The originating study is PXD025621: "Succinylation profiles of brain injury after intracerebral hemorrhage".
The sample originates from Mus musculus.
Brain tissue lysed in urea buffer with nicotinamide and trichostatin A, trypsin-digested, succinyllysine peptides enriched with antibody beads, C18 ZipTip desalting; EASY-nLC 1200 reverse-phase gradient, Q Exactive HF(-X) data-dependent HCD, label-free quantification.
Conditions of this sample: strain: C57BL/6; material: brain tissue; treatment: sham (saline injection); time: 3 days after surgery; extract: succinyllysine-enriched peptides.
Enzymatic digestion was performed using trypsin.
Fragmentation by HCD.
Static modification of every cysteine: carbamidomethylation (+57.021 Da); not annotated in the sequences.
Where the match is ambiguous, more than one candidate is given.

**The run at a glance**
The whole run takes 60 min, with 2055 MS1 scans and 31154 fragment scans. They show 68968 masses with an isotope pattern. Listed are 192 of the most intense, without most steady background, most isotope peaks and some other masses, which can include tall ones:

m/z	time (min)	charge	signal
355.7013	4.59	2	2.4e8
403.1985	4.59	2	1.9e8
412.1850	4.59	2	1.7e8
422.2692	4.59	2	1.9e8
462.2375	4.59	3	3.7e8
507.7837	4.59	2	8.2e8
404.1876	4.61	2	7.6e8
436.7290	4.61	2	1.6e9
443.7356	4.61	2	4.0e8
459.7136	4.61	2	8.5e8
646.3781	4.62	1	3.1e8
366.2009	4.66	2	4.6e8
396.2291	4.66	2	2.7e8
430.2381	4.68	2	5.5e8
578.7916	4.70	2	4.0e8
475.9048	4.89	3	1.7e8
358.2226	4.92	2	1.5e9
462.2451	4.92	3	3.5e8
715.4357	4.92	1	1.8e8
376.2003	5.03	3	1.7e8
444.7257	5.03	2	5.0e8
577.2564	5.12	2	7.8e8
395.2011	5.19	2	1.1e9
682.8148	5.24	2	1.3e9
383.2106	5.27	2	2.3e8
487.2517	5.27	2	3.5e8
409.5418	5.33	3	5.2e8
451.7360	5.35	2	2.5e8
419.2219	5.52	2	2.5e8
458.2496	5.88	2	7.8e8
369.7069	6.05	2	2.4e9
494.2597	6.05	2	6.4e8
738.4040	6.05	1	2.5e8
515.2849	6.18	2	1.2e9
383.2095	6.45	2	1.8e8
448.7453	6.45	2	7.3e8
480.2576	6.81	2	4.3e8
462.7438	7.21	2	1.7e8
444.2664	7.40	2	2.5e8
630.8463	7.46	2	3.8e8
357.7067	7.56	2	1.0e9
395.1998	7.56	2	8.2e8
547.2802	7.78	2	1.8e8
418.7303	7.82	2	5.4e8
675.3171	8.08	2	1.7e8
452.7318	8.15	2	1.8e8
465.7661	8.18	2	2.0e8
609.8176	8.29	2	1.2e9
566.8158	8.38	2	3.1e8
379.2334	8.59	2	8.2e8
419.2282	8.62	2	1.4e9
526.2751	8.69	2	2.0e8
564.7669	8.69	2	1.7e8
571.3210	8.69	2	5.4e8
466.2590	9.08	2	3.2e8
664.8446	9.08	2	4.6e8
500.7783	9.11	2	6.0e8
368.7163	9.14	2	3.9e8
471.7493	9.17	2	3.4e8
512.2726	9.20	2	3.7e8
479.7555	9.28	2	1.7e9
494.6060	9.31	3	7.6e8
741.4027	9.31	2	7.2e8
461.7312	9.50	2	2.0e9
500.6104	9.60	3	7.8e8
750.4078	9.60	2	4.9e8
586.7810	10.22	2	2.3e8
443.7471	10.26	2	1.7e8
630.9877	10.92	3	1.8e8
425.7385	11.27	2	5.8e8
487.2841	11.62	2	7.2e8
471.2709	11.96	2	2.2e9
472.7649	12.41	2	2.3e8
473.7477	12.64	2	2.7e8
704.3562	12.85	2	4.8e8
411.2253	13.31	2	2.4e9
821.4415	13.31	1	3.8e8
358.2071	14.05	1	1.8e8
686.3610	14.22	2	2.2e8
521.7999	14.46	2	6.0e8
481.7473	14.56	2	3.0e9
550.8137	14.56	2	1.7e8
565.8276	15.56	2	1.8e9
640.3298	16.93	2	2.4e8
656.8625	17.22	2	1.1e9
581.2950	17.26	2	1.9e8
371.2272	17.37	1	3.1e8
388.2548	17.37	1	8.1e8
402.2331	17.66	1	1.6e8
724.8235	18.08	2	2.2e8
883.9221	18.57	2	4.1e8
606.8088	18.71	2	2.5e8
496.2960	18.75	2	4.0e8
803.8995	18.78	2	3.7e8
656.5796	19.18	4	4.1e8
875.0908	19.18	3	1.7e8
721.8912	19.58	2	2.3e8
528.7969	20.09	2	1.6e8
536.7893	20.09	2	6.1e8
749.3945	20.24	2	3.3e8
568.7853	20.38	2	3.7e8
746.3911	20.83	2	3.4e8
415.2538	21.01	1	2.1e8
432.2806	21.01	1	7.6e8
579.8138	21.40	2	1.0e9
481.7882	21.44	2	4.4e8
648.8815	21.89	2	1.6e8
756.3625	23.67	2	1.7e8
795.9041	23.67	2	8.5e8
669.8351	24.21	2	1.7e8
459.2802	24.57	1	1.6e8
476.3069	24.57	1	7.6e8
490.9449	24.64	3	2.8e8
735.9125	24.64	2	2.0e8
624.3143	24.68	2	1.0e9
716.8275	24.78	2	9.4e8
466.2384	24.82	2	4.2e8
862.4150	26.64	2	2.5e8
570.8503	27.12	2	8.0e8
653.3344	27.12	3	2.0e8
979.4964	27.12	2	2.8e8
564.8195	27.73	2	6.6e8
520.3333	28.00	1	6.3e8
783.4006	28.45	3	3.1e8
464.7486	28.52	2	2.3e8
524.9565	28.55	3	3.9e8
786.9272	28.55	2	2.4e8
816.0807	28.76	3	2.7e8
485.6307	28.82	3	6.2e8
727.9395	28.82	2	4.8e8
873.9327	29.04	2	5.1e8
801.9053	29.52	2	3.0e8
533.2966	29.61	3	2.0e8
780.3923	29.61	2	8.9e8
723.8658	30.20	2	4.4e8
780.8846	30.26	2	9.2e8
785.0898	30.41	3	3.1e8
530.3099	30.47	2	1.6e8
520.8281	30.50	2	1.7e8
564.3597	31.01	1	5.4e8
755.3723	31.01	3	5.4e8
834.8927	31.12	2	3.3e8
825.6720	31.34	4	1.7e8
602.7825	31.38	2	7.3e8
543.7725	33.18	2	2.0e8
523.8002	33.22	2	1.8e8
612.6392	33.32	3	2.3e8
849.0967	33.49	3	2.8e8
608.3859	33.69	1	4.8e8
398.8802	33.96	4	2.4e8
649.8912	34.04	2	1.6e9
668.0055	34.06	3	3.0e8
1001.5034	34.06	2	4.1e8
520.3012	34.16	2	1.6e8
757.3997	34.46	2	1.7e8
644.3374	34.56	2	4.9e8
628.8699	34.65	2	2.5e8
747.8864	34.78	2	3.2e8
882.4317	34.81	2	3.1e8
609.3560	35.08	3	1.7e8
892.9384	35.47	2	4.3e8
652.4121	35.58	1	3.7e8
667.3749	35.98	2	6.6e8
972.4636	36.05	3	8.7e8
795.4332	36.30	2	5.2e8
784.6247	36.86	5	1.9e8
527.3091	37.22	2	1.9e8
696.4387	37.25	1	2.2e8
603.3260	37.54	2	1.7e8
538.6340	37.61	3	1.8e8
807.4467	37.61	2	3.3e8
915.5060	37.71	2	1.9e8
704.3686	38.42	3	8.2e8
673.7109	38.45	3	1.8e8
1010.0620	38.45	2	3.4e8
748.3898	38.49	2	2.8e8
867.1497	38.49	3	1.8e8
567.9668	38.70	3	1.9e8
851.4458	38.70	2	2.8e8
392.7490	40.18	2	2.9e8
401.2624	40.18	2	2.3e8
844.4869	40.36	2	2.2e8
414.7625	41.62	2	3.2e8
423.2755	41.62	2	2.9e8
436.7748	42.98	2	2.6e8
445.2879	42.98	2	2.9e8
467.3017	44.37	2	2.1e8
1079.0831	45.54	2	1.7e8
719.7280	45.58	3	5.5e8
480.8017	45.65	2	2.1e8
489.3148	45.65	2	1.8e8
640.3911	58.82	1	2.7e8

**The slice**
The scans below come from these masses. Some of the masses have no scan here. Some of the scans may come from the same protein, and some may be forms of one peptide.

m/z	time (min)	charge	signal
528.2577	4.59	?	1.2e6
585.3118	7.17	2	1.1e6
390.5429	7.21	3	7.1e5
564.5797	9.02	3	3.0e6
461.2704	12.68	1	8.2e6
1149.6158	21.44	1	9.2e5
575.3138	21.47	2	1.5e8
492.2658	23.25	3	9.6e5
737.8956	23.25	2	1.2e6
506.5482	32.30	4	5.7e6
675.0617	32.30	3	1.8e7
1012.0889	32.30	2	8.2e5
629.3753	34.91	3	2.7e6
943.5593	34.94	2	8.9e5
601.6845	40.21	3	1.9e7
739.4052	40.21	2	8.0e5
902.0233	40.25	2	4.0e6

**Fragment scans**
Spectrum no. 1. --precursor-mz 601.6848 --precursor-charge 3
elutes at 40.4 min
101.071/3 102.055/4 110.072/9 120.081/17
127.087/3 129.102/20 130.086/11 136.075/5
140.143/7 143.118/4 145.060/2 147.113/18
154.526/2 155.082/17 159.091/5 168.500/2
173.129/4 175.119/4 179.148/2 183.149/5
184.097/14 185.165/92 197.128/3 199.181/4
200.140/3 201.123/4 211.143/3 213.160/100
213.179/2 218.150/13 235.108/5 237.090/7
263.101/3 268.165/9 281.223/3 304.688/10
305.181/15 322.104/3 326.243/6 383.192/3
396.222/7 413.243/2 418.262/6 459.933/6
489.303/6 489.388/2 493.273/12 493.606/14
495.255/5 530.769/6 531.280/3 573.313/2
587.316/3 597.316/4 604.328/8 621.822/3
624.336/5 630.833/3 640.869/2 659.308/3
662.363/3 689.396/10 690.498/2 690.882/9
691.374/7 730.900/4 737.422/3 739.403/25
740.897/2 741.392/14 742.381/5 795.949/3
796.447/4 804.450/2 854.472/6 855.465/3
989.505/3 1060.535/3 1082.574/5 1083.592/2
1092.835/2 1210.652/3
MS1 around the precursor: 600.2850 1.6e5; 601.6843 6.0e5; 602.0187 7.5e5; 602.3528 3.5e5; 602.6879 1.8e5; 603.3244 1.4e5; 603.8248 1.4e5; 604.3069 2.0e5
Fragment assignments:
147.113,y1
218.150,y2
305.181,y3
418.262,y4
489.303,y5
604.328,y6
741.392,y7
854.472,y8
1082.574,y9
1210.652,y10
662.363,y11++
690.882,y12++
739.403,y13++
493.273,y13+++
795.949,y14++
213.160,b2
326.243,b3
129.102,y1-H2O
130.086,y1-NH3
200.140,y2-H2O
201.123,y2-NH3
597.316,y10-NH3++
730.900,y13-NH3++
185.165,a2
127.087,internal-PG-CO
155.082,internal-PG
183.149,internal-LP-CO
211.143,internal-LP
268.165,internal-LPG
396.222,internal-PGLQ
624.336,internal-PGLQK[Succinyl]
737.422,internal-PGLQK[Succinyl]L
101.071,immonium Q
110.072,immonium H
493.606,y13+++ 13C
796.447,y14++ 13C
Likeliest peptide: VLLPGLQK[Succinyl]LHDALSAK
Chance of being right: 99%

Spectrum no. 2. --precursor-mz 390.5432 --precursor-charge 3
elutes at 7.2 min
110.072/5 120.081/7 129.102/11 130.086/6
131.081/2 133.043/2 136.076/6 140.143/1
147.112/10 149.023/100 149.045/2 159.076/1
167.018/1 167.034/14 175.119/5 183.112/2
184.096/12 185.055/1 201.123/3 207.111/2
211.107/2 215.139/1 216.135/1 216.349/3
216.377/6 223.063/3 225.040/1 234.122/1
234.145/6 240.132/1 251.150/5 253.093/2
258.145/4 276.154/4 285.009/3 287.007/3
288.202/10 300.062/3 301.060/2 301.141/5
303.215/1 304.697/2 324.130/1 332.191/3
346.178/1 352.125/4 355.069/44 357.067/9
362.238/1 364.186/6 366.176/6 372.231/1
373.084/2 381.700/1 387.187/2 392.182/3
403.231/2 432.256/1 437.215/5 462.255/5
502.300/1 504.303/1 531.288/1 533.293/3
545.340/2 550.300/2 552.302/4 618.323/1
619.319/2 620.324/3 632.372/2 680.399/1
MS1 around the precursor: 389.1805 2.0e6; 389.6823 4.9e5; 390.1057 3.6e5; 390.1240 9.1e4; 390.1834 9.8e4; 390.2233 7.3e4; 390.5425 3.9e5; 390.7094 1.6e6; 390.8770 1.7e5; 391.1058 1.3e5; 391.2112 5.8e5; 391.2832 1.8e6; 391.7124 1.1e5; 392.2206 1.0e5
Fragment assignments:
147.112,y1
234.145,y2
462.255,y3
533.293,y4
620.324,y5
251.150,b2
366.176,b3
437.215,b4
550.300,b5
129.102,y1-H2O
130.086,y1-NH3
216.135,y2-H2O
258.145,y4-H2O++
619.319,b6-H2O
110.072,immonium H
Likeliest peptide: LHDALSAK[Succinyl]SK
Chance of being right: 99%

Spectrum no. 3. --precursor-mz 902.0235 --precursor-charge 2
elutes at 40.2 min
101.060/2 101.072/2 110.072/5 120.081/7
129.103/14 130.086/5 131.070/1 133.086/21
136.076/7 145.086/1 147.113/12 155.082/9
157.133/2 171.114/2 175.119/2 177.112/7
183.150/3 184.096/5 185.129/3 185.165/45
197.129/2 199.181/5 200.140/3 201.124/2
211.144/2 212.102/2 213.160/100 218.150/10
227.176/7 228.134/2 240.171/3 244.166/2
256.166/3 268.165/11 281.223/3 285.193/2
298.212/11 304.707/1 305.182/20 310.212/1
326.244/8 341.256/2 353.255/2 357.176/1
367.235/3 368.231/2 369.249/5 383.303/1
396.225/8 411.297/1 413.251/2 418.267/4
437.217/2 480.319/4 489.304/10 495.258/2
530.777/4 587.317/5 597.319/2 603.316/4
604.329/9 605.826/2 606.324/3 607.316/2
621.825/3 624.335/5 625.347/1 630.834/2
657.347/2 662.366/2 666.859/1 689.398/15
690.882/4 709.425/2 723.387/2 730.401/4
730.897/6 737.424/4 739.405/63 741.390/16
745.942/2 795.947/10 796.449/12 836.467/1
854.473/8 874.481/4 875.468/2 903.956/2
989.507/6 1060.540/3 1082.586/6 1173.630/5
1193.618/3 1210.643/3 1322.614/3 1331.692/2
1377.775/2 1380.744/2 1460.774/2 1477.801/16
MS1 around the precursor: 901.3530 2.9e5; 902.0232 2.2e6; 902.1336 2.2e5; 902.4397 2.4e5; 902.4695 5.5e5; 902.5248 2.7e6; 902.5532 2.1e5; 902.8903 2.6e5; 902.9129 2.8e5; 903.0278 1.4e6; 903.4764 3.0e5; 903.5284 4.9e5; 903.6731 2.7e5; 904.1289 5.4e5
The same neutral mass as scan 1, at another charge and at about the same time. Recurring here: scan 1's y7, y8, y9, y10, y11++, y12++, y13++ and y14++.
Fragment assignments:
147.113,y1
218.150,y2
305.182,y3
418.267,y4
489.304,y5
604.329,y6
741.390,y7
854.473,y8
1082.586,y9
1210.643,y10
605.826,y10++
662.366,y11++
1380.744,y12
690.882,y12++
1477.801,y13
739.405,y13++
795.947,y14++
213.160,b2
326.244,b3
480.319,b5
129.103,y1-H2O
130.086,y1-NH3
200.140,y2-H2O
201.124,y2-NH3
836.467,y8-H2O
1193.618,y10-NH3
1460.774,y13-NH3
730.401,y13-H2O++
730.897,y13-NH3++
185.165,a2
155.082,internal-PG
157.133,internal-AL-CO
171.114,internal-GL
183.150,internal-LP-CO
185.129,internal-AL
199.181,internal-LL-CO
211.144,internal-LP
227.176,internal-LL
268.165,internal-LPG
357.176,internal-QK[Succinyl]
396.225,internal-PGLQ
437.217,internal-LHDA
624.335,internal-PGLQK[Succinyl]
737.424,internal-PGLQK[Succinyl]L
101.072,immonium Q
110.072,immonium H
606.324,y10++ 13C
796.449,y14++ 13C
Likeliest peptide: VLLPGLQK[Succinyl]LHDALSAK
Chance of being right: 99%

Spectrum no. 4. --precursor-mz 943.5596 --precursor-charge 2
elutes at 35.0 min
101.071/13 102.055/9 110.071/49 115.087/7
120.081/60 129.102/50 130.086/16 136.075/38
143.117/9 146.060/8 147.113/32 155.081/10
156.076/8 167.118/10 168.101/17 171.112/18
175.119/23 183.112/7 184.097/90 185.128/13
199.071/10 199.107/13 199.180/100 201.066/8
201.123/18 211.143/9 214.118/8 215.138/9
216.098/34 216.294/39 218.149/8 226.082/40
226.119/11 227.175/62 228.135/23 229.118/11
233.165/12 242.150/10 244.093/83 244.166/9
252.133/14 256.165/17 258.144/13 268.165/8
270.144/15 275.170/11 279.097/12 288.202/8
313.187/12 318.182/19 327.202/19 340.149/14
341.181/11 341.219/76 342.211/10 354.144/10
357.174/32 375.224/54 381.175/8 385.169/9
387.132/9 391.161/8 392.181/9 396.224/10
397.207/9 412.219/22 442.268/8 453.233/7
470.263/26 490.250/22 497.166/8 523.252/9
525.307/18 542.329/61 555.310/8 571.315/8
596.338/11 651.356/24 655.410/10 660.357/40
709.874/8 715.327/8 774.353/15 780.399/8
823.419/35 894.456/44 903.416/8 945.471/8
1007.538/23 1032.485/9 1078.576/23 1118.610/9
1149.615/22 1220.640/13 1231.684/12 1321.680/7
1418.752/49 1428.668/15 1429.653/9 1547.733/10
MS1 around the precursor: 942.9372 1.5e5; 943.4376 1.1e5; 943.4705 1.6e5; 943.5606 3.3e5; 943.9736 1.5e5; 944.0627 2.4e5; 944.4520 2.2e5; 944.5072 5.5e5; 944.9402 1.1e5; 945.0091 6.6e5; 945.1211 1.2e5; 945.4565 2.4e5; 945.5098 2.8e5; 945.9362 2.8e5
Fragment assignments:
147.113,y1
275.170,y2
542.329,y5
655.410,y6
185.128,b2
256.165,b3
327.202,b4
555.310,b6
396.224,b8++
1118.610,b10
129.102,y1-H2O
130.086,y1-NH3
258.144,y2-NH3
525.307,y5-NH3
167.118,b2-H2O
101.071,immonium Q
102.055,immonium E
110.071,immonium H
Likeliest peptide: IAAAVEVHK[Succinyl]VLLPGLQK
Chance of being right: 90%

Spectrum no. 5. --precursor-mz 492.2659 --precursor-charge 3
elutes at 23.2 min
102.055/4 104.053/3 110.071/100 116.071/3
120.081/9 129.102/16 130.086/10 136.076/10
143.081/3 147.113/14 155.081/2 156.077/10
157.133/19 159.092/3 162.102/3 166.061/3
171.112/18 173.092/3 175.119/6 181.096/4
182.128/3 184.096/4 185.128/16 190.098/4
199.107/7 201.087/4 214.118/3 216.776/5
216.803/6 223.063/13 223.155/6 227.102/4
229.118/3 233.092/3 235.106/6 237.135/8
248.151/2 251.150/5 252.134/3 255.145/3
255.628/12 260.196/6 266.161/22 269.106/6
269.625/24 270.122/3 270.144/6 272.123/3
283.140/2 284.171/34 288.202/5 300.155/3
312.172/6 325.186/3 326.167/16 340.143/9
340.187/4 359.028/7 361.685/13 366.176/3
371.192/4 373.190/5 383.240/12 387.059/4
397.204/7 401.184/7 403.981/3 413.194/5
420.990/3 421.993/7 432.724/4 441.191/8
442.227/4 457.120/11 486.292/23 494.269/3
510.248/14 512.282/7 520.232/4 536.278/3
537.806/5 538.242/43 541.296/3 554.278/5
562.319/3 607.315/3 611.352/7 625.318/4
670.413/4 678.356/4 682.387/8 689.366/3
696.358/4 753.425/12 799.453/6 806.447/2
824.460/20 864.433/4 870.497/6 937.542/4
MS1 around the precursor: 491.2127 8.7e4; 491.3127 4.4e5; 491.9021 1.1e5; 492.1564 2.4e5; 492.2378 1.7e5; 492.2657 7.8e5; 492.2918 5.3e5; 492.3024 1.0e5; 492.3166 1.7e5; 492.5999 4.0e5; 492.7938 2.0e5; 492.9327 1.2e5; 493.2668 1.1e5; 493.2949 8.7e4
Fragment assignments:
147.113,y1
284.171,y2
383.240,y3
512.282,y4
611.352,y5
682.387,y6
753.425,y7
824.460,y8
937.542,y9
537.806,y10++
689.366,y13++
199.107,b2
270.144,b3
401.184,b4
538.242,b5
269.625,b5++
326.167,b6++
361.685,b7++
397.204,b8++
864.433,b9
432.724,b9++
129.102,y1-H2O
130.086,y1-NH3
266.161,y2-H2O
494.269,y4-H2O
806.447,y8-H2O
181.096,b2-H2O
252.134,b3-H2O
520.232,b5-H2O
171.112,a2
373.190,a4
510.248,a5
143.081,internal-AA
155.081,internal-TA-H2O
157.133,internal-IA-CO
173.092,internal-TA
185.128,internal-IA
214.118,internal-AAA
223.155,internal-HI-CO
229.118,internal-VE
237.135,internal-VH
251.150,internal-HI
269.106,internal-MH
300.155,internal-AVE
340.143,internal-AMH
366.176,internal-EVH
371.192,internal-AAVE
441.191,internal-TAMH
102.055,immonium E
104.053,immonium M
110.071,immonium H
Likeliest peptide: PTAMHIAAAVEVHK
Chance of being right: 99%

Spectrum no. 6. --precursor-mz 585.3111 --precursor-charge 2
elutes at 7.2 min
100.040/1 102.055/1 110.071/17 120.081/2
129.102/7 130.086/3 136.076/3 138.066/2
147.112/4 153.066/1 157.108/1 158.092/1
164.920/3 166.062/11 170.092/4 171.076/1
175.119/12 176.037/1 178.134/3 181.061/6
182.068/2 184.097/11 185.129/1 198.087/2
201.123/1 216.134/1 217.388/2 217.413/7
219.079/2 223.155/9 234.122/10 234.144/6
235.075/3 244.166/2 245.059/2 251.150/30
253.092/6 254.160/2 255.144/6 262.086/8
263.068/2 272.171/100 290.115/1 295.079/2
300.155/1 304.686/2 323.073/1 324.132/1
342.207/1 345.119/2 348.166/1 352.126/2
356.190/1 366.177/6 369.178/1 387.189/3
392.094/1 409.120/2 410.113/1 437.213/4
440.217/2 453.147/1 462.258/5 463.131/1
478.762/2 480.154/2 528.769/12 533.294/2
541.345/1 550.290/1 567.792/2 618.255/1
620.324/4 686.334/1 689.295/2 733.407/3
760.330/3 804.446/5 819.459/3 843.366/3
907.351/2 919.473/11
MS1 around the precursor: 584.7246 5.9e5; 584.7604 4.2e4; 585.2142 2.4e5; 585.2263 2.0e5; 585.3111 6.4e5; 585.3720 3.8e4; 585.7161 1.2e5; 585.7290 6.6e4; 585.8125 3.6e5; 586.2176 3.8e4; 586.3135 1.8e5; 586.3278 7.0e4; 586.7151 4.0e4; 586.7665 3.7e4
Same neutral mass as scan 2, in a different charge state and at about the same time. The peaks in common include that scan's b2, b3, b4, y1, y2, y3, y4 and y5.
Fragment assignments:
147.112,y1
234.144,y2
462.258,y3
533.294,y4
620.324,y5
733.407,y6
804.446,y7
919.473,y8
528.769,y9++
251.150,b2
366.177,b3
437.213,b4
129.102,y1-H2O
130.086,y1-NH3
216.134,y2-H2O
348.166,b3-H2O
223.155,a2
300.155,internal-DAL
324.132,internal-HDA
369.178,internal-SAK[Succinyl]-H2O
387.189,internal-SAK[Succinyl]
110.071,immonium H
Likeliest peptide: LHDALSAK[Succinyl]SK
Chance of being right: 99%

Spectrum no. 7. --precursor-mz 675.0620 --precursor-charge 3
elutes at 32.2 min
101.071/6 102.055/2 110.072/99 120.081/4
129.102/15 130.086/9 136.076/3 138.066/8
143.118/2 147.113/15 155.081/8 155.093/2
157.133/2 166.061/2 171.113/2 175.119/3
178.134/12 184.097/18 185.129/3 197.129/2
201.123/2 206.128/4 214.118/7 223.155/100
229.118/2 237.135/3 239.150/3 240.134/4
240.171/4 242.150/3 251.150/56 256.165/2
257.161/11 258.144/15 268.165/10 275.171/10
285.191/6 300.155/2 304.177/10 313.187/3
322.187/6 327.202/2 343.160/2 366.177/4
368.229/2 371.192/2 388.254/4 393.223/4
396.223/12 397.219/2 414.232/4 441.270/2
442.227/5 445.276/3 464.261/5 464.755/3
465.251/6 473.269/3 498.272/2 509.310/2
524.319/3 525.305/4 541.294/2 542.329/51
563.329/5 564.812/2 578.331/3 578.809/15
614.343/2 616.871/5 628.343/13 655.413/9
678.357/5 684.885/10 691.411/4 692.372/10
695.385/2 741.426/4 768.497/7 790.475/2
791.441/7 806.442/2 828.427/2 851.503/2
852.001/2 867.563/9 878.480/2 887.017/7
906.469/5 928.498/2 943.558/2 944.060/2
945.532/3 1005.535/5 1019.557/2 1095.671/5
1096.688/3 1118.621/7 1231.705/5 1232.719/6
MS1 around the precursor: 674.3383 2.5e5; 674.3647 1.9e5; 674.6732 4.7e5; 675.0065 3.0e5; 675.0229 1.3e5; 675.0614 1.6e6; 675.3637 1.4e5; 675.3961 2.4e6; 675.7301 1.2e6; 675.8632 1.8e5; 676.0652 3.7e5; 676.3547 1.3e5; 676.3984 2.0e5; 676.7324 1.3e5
Against scan 4, this peptide measures about 137.06 Da heavier. Shared peaks include that scan's y1, y2, y5 and y6. Shifted by that mass, divided by the ion's charge: scan 4's b2 to 322.187 (b3 here), b3 to 393.223 (b4 here), b4 to 464.261 (b5 here), b6 to 692.372 (b7 here), b8++ to 464.755 (b9++ here).
Fragment assignments:
147.113,y1
275.171,y2
388.254,y3
445.276,y4
542.329,y5
655.413,y6
768.497,y7
867.563,y8
1095.671,y9
616.871,y10++
851.503,y15++
887.017,y16++
943.558,y17++
251.150,b2
322.187,b3
393.223,b4
464.261,b5
563.329,b6
692.372,b7
791.441,b8
396.223,b8++
928.498,b9
464.755,b9++
578.809,b10++
628.343,b11++
684.885,b12++
741.426,b13++
129.102,y1-H2O
130.086,y1-NH3
257.161,y2-H2O
258.144,y2-NH3
525.305,y5-NH3
304.177,b3-H2O
223.155,a2
143.118,internal-AV-CO
155.081,internal-PG
157.133,internal-IA-CO
171.113,internal-AV
185.129,internal-IA
201.123,internal-VE-CO
214.118,internal-AAA
229.118,internal-VE
237.135,internal-VH
242.150,internal-LQ
256.165,internal-IAA
268.165,internal-LPG
300.155,internal-AVE
313.187,internal-AAAV
327.202,internal-IAAA
366.177,internal-HK[Succinyl]
371.192,internal-AAVE
441.270,internal-K[Succinyl]VL
578.331,internal-HK[Succinyl]VL
101.071,immonium Q
102.055,immonium E
110.072,immonium H
852.001,y15++ 13C
944.060,y17++ 13C
Likeliest peptide: HIAAAVEVHK[Succinyl]VLLPGLQK
Chance of being right: 90%

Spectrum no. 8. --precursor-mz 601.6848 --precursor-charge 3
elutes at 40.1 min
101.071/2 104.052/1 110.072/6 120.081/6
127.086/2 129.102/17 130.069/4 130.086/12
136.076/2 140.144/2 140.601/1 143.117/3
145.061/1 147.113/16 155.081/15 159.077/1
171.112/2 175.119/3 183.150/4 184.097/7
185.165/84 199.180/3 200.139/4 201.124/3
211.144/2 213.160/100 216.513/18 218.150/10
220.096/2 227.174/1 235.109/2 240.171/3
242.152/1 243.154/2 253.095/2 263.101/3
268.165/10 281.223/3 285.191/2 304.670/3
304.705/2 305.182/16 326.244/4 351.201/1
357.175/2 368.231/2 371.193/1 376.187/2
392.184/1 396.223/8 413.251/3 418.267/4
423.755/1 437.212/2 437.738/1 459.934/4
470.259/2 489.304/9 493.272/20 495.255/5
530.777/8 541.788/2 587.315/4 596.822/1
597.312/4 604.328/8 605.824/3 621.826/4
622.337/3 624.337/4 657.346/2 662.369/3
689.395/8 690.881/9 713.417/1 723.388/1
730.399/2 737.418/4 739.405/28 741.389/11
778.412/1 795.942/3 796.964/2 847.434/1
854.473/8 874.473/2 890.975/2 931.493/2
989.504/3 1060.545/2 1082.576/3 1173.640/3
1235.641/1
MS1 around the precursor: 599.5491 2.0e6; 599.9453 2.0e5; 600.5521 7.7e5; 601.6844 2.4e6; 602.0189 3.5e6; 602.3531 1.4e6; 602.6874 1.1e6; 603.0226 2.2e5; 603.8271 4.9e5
Same precursor as scan 1 and at about the same time. Recurring here: that scan's y7, y8, y9, y11++, y12++, y13++, y13+++ and y14++.
Fragment assignments:
147.113,y1
218.150,y2
305.182,y3
418.267,y4
489.304,y5
604.328,y6
741.389,y7
371.193,y7++
854.473,y8
1082.576,y9
605.824,y10++
662.369,y11++
690.881,y12++
739.405,y13++
493.272,y13+++
795.942,y14++
213.160,b2
326.244,b3
129.102,y1-H2O
130.086,y1-NH3
200.139,y2-H2O
201.124,y2-NH3
596.822,y10-H2O++
597.312,y10-NH3++
730.399,y13-H2O++
185.165,a2
127.086,internal-PG-CO
143.117,internal-GL-CO
155.081,internal-PG
159.077,internal-SA
171.112,internal-GL
183.150,internal-LP-CO
199.180,internal-LL-CO
211.144,internal-LP
227.174,internal-LL
242.152,internal-LQ
253.095,internal-HD
268.165,internal-LPG
357.175,internal-QK[Succinyl]
396.223,internal-PGLQ
437.212,internal-LHDA
470.259,internal-LQK[Succinyl]
624.337,internal-PGLQK[Succinyl]
737.418,internal-PGLQK[Succinyl]L
101.071,immonium Q
110.072,immonium H
Likeliest peptide: VLLPGLQK[Succinyl]LHDALSAK
Chance of being right: 99%

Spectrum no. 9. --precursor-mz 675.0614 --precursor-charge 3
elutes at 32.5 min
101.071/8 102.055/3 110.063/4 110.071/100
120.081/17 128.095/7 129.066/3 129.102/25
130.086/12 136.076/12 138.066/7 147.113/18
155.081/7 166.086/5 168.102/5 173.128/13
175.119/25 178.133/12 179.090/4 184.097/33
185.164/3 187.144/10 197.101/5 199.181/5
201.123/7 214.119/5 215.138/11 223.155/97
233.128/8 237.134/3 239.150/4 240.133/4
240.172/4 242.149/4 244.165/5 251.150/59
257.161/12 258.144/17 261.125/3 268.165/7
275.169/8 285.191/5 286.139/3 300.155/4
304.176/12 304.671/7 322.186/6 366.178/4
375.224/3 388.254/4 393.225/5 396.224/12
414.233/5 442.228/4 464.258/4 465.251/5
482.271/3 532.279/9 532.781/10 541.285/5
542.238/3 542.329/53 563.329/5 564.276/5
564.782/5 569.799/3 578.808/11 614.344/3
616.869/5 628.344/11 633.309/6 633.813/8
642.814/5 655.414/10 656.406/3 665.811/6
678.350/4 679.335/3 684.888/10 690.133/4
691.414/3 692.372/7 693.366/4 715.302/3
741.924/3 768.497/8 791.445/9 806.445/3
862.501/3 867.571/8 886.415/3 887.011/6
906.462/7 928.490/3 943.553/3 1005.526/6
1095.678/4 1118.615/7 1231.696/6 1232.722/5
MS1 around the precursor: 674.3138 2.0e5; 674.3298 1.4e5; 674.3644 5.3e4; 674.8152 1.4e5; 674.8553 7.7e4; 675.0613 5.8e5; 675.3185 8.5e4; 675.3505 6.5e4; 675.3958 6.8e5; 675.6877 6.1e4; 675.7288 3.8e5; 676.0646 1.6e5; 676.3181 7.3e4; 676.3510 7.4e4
The same precursor as scan 7 and at about the same time. Recurring here: that scan's y5, y6, y7, y8, y9, y10++, y16++ and y17++.
Fragment assignments:
147.113,y1
275.169,y2
388.254,y3
542.329,y5
655.414,y6
768.497,y7
867.571,y8
1095.678,y9
1232.722,y10
616.869,y10++
887.011,y16++
943.553,y17++
251.150,b2
322.186,b3
393.225,b4
464.258,b5
563.329,b6
692.372,b7
791.445,b8
396.224,b8++
928.490,b9
578.808,b10++
628.344,b11++
684.888,b12++
129.102,y1-H2O
130.086,y1-NH3
257.161,y2-H2O
258.144,y2-NH3
304.176,b3-H2O
569.799,b10-H2O++
223.155,a2
155.081,internal-PG
214.119,internal-AAA
237.134,internal-VH
242.149,internal-LQ
268.165,internal-LPG
300.155,internal-AVE
366.178,internal-HK[Succinyl]
101.071,immonium Q
102.055,immonium E
110.071,immonium H
Likeliest peptide: HIAAAVEVHK[Succinyl]VLLPGLQK
Chance of being right: 90%

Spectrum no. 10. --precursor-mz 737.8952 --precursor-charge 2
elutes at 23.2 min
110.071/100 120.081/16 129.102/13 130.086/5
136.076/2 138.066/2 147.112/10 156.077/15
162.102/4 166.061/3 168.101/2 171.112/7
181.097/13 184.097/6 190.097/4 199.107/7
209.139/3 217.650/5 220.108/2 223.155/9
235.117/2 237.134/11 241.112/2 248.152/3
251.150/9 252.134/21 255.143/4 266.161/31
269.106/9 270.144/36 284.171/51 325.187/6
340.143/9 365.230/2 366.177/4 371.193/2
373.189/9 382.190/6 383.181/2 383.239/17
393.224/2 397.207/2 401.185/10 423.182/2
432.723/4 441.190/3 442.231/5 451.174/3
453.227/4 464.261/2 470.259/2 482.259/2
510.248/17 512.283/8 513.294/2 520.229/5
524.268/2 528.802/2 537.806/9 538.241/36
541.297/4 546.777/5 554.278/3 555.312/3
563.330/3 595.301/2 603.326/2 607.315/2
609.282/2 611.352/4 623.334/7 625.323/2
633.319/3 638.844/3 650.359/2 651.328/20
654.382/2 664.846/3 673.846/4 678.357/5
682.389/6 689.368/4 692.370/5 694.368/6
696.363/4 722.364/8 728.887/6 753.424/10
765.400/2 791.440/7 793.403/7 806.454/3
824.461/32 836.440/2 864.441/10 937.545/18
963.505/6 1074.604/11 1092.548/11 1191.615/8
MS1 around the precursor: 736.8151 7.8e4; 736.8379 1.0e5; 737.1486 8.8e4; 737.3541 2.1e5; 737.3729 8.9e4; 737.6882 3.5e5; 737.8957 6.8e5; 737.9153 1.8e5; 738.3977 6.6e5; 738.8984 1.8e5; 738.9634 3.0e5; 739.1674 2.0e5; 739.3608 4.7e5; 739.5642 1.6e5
The same neutral mass as scan 5, at another charge and at about the same time. The peaks in common include that scan's y4, y5, y6, y7, y8, y9, y10++ and y13++.
Fragment assignments:
147.112,y1
284.171,y2
383.239,y3
512.283,y4
611.352,y5
682.389,y6
753.424,y7
824.461,y8
937.545,y9
1074.604,y10
537.806,y10++
603.326,y11++
638.844,y12++
689.368,y13++
199.107,b2
270.144,b3
401.185,b4
538.241,b5
651.328,b6
722.364,b7
793.403,b8
397.207,b8++
864.441,b9
432.723,b9++
963.505,b10
482.259,b10++
1092.548,b11
546.777,b11++
1191.615,b12
664.846,b13++
129.102,y1-H2O
130.086,y1-NH3
266.161,y2-H2O
365.230,y3-H2O
806.454,y8-H2O
528.802,y10-H2O++
181.097,b2-H2O
252.134,b3-H2O
520.229,b5-H2O
633.319,b6-H2O
171.112,a2
373.189,a4
510.248,a5
623.334,a6
694.368,a7
836.440,a9
728.887,p-H2O++
209.139,internal-VH-CO
223.155,internal-HI-CO
237.134,internal-VH
241.112,internal-MH-CO
251.150,internal-HI
269.106,internal-MH
340.143,internal-AMH
366.177,internal-EVH
371.193,internal-AAVE
382.190,internal-MHI
393.224,internal-HIAA
441.190,internal-TAMH
453.227,internal-AMHI
110.071,immonium H
Likeliest peptide: PTAMHIAAAVEVHK
Chance of being right: 99%

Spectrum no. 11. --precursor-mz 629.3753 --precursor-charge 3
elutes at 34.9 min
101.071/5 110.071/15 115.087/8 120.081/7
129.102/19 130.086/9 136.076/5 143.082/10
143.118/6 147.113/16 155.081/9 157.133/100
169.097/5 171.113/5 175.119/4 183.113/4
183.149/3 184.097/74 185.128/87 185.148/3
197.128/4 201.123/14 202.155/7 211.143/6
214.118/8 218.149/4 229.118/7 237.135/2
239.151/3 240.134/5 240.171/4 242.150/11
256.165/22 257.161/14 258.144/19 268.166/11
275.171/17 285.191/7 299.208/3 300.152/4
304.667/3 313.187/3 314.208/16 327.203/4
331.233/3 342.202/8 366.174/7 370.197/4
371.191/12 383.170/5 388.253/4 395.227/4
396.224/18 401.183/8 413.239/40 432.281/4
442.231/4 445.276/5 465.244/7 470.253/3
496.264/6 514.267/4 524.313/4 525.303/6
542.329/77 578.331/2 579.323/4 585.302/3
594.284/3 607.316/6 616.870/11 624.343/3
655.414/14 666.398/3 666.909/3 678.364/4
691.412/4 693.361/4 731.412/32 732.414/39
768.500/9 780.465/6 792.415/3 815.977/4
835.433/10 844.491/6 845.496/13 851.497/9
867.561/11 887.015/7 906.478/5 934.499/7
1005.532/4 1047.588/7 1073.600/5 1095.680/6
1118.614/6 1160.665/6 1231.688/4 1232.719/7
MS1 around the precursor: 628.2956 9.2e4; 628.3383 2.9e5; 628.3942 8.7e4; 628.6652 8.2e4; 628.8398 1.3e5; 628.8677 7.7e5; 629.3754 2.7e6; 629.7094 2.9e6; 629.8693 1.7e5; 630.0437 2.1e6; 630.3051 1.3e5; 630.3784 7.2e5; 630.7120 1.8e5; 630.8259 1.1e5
The same neutral mass as scan 4, in a different charge state and at about the same time. Recurring here: that scan's b3, b4, b8++, b10, y1, y2, y5 and y6.
Fragment assignments:
147.113,y1
275.171,y2
388.253,y3
445.276,y4
542.329,y5
655.414,y6
768.500,y7
867.561,y8
1095.680,y9
616.870,y10++
666.398,y11++
780.465,y13++
815.977,y14++
851.497,y15++
887.015,y16++
185.128,b2
256.165,b3
327.203,b4
396.224,b8++
1118.614,b10
129.102,y1-H2O
130.086,y1-NH3
257.161,y2-H2O
258.144,y2-NH3
525.303,y5-NH3
157.133,a2
299.208,a4
115.087,internal-AA-CO
143.082,internal-AA
143.118,internal-AV-CO
155.081,internal-PG
171.113,internal-AV
183.149,internal-LP-CO
201.123,internal-VE-CO
211.143,internal-LP
214.118,internal-AAA
229.118,internal-VE
237.135,internal-VH
242.150,internal-LQ
268.166,internal-LPG
300.152,internal-AVE
313.187,internal-AAAV
366.174,internal-HK[Succinyl]
371.191,internal-AAVE
465.244,internal-VHK[Succinyl]
578.331,internal-HK[Succinyl]VL
594.284,internal-EVHK[Succinyl]
101.071,immonium Q
110.071,immonium H
Likeliest peptide: IAAAVEVHK[Succinyl]VLLPGLQK
Chance of being right: 90%

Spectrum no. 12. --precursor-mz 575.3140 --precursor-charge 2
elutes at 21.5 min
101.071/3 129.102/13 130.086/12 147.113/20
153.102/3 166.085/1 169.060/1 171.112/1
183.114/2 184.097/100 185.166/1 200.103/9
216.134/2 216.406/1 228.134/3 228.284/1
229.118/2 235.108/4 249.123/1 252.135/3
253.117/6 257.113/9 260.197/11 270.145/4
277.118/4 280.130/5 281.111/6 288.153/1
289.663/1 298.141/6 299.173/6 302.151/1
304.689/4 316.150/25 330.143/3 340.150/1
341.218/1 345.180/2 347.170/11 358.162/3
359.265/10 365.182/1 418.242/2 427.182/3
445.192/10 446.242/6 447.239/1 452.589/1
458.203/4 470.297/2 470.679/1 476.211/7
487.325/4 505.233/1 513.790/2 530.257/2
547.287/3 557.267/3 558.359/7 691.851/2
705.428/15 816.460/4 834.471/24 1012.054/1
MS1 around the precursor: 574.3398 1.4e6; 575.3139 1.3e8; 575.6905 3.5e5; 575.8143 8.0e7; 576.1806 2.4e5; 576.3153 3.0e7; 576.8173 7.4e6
Fragment assignments:
147.113,y1
260.197,y2
359.265,y3
487.325,y4
558.359,y5
705.428,y6
834.471,y7
316.150,b2
445.192,b3
129.102,y1-H2O
130.086,y1-NH3
470.297,y4-NH3
816.460,y7-H2O
298.141,b2-H2O
427.182,b3-H2O
288.153,a2
299.173,internal-AQV
341.218,internal-QVI
347.170,internal-FAQ
446.242,internal-FAQV
476.211,internal-EFAQ
101.071,immonium Q
Likeliest peptide: SK[Succinyl]EFAQVIK
Chance of being right: 99%

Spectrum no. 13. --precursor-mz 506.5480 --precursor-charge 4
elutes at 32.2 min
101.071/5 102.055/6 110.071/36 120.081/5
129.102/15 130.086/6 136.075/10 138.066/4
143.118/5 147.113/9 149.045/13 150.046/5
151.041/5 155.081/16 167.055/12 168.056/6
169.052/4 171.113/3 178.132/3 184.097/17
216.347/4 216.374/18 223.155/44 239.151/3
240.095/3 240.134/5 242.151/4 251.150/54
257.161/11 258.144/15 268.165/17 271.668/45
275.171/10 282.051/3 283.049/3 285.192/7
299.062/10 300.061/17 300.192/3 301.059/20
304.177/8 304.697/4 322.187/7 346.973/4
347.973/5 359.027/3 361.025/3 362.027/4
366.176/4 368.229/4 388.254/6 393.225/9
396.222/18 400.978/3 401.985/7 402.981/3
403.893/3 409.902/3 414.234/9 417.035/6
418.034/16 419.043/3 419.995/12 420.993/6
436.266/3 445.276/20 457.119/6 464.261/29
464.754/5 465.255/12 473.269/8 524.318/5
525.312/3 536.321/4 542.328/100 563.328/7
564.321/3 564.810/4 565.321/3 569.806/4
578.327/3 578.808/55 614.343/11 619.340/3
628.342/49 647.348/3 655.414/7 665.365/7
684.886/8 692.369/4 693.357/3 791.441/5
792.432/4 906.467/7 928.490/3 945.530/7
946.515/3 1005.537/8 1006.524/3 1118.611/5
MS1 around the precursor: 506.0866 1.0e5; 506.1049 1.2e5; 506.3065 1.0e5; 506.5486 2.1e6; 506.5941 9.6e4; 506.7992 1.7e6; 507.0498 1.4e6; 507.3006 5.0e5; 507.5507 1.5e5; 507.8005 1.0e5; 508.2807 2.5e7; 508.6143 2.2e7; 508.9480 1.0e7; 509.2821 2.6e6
The same neutral mass as scan 9, in a different charge state and at about the same time. Shared peaks include that scan's b10++, b11++, b12++, y1, y2, y3, y5 and y6.
Fragment assignments:
147.113,y1
275.171,y2
388.254,y3
445.276,y4
542.328,y5
271.668,y5++
655.414,y6
251.150,b2
322.187,b3
393.225,b4
464.261,b5
563.328,b6
692.369,b7
791.441,b8
396.222,b8++
928.490,b9
464.754,b9++
578.808,b10++
628.342,b11++
684.886,b12++
129.102,y1-H2O
130.086,y1-NH3
257.161,y2-H2O
258.144,y2-NH3
304.177,b3-H2O
569.806,b10-H2O++
619.340,b11-H2O++
223.155,a2
436.266,a5
143.118,internal-AV-CO
155.081,internal-PG
171.113,internal-AV
242.151,internal-LQ
268.165,internal-LPG
366.176,internal-HK[Succinyl]
578.327,internal-HK[Succinyl]VL
101.071,immonium Q
102.055,immonium E
110.071,immonium H
Likeliest peptide: HIAAAVEVHK[Succinyl]VLLPGLQK
Chance of being right: 90%

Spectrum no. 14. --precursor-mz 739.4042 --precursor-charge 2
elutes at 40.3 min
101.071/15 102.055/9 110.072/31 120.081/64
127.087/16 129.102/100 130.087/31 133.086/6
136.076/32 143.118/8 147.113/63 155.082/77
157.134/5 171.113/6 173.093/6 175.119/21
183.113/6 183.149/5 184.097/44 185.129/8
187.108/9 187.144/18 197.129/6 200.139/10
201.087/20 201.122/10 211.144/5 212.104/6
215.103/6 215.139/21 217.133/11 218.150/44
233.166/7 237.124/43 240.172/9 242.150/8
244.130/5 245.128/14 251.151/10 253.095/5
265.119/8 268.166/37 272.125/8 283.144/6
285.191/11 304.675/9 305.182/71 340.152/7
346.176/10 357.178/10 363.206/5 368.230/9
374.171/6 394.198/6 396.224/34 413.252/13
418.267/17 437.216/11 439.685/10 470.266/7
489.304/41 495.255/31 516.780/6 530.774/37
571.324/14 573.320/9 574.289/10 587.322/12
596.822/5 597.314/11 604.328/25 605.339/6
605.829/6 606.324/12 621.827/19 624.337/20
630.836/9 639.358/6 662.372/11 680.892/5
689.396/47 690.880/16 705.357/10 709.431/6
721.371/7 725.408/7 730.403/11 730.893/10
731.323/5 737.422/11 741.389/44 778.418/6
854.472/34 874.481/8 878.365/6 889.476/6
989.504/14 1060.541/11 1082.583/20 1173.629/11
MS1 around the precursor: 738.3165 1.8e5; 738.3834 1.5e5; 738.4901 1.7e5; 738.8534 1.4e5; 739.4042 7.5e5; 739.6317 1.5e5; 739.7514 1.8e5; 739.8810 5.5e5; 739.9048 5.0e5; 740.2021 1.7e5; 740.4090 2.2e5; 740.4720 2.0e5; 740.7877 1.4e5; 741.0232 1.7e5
Relative to scan 3, this peptide measures about 325.24 Da lighter. Shared peaks include that scan's y5, y6, y7, y8, y9, y10++, y11++ and y12++. Shifted by that mass: that scan's b5 to 155.082 (b2 here).
Fragment assignments:
147.113,y1
218.150,y2
305.182,y3
418.267,y4
489.304,y5
604.328,y6
741.389,y7
854.472,y8
1082.583,y9
605.829,y10++
662.372,y11++
690.880,y12++
155.082,b2
268.166,b3
396.224,b4
624.337,b5
737.422,b6
874.481,b7
989.504,b8
495.255,b8++
1060.541,b9
530.774,b9++
1173.629,b10
587.322,b10++
630.836,b11++
129.102,y1-H2O
130.087,y1-NH3
200.139,y2-H2O
201.122,y2-NH3
596.822,y10-H2O++
597.314,y10-NH3++
606.324,b5-H2O
621.827,b11-H2O++
127.087,a2
240.172,a3
368.230,a4
730.403,p-H2O++
730.893,p-NH3++
143.118,internal-GL-CO
157.134,internal-AL-CO
171.113,internal-GL
185.129,internal-AL
242.150,internal-LQ
251.151,internal-LH
253.095,internal-HD
357.178,internal-QK[Succinyl]
437.216,internal-LHDA
101.071,immonium Q
110.072,immonium H
Likeliest peptide: PGLQK[Succinyl]LHDALSAK
Chance of being right: 90%

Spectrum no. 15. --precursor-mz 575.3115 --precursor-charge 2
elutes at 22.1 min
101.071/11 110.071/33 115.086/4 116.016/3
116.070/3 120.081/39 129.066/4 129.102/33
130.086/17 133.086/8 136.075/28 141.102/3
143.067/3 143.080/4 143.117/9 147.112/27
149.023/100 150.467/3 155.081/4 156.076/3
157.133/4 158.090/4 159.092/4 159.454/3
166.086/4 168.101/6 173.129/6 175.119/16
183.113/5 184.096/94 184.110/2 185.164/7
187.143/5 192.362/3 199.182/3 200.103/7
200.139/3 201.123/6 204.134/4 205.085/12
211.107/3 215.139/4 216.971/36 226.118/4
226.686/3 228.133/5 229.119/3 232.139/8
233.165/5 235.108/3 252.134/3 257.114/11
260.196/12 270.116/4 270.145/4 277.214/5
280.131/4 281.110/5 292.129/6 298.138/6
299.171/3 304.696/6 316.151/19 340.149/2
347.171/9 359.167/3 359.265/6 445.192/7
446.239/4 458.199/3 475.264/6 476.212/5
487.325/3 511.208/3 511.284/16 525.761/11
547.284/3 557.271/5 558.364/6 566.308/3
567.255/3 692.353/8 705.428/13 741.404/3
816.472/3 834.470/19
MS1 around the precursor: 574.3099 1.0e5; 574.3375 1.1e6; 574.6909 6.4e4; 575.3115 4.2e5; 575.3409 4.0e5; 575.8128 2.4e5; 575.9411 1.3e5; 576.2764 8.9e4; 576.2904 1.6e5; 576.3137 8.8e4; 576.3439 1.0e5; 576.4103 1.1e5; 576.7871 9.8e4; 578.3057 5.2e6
The same precursor as scan 12. Shared peaks include that scan's b3, y1, y2, y3, y4, y5, y6 and y7.
Fragment assignments:
147.112,y1
260.196,y2
359.265,y3
487.325,y4
558.364,y5
705.428,y6
834.470,y7
316.151,b2
445.192,b3
129.102,y1-H2O
130.086,y1-NH3
298.138,b2-H2O
566.308,p-H2O++
299.171,internal-AQV
347.171,internal-FAQ
446.239,internal-FAQV
476.212,internal-EFAQ
101.071,immonium Q
120.081,immonium F
Likeliest peptide: SK[Succinyl]EFAQVIK
Chance of being right: 99%

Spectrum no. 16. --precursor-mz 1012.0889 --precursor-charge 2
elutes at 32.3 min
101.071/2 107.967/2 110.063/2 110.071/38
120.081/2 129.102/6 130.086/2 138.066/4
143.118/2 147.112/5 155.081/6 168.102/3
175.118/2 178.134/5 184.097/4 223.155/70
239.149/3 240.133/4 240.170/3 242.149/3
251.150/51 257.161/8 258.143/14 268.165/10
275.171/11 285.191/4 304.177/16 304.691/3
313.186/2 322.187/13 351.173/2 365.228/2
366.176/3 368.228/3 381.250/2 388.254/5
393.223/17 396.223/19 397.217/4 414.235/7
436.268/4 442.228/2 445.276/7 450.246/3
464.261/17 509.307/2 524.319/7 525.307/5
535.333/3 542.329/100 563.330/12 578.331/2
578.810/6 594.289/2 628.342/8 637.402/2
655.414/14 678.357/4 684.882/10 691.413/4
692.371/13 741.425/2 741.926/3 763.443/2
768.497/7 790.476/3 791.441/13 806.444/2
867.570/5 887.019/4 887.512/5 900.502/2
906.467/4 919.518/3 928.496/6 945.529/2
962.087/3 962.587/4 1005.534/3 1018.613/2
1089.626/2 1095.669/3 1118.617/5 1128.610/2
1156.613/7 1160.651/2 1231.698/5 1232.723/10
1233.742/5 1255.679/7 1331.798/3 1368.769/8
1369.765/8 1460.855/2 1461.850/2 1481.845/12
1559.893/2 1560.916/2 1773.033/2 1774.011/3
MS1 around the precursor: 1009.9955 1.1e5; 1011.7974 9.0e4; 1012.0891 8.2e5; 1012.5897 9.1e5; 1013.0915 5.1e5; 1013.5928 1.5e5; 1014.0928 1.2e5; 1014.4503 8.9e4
Same neutral mass as scan 13, at another charge and at about the same time. Shared peaks include that scan's b11++, b12++, y1, y2, y3, y4, y5 and y6.
Fragment assignments:
147.112,y1
275.171,y2
388.254,y3
445.276,y4
542.329,y5
655.414,y6
768.497,y7
867.570,y8
1095.669,y9
1232.723,y10
1331.798,y11
1460.855,y12
1559.893,y13
1773.033,y16
887.019,y16++
251.150,b2
322.187,b3
393.223,b4
464.261,b5
563.330,b6
692.371,b7
791.441,b8
928.496,b9
1156.613,b10
578.810,b10++
1255.679,b11
628.342,b11++
1368.769,b12
684.882,b12++
1481.845,b13
741.425,b13++
129.102,y1-H2O
130.086,y1-NH3
257.161,y2-H2O
258.143,y2-NH3
525.307,y5-NH3
304.177,b3-H2O
223.155,a2
365.228,a4
436.268,a5
535.333,a6
763.443,a8
900.502,a9
1128.610,a10
155.081,internal-PG
242.149,internal-LQ
268.165,internal-LPG
313.186,internal-AAAV
366.176,internal-HK[Succinyl]
381.250,internal-LLPG
396.223,internal-PGLQ
578.331,internal-HK[Succinyl]VL
594.289,internal-EVHK[Succinyl]
101.071,immonium Q
110.071,immonium H
741.926,b13++ 13C
1369.765,b12 13C
1461.850,y12 13C
Likeliest peptide: HIAAAVEVHK[Succinyl]VLLPGLQK
Chance of being right: 90%

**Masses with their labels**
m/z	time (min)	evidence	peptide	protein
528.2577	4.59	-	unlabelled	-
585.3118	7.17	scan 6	LHDALSAK[Succinyl]SK	Fh
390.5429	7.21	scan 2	LHDALSAK[Succinyl]SK	Fh
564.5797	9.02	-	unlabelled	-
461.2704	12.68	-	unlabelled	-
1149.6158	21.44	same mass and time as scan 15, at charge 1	SK[Succinyl]EFAQVIK	Fh
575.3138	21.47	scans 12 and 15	SK[Succinyl]EFAQVIK	Fh
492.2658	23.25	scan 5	PTAMHIAAAVEVHK	Fh
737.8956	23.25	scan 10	PTAMHIAAAVEVHK	Fh
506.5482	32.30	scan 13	HIAAAVEVHK[Succinyl]VLLPGLQK	Fh
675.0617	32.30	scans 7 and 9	HIAAAVEVHK[Succinyl]VLLPGLQK	Fh
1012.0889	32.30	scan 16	HIAAAVEVHK[Succinyl]VLLPGLQK	Fh
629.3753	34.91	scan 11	IAAAVEVHK[Succinyl]VLLPGLQK	Fh
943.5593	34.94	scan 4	IAAAVEVHK[Succinyl]VLLPGLQK	Fh
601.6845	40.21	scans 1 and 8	VLLPGLQK[Succinyl]LHDALSAK	Fh
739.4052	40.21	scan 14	PGLQK[Succinyl]LHDALSAK	Fh
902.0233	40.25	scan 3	VLLPGLQK[Succinyl]LHDALSAK	Fh

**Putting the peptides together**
- Scans 1, 2, 3, 4, 5, 6, 7, 8, 9, 10, 11, 12, 13, 14, 15 and 16: 7 peptides of Fumarate hydratase, mitochondrial (Fh, P97807). These scans cover residues 189-227 of its 507 residues.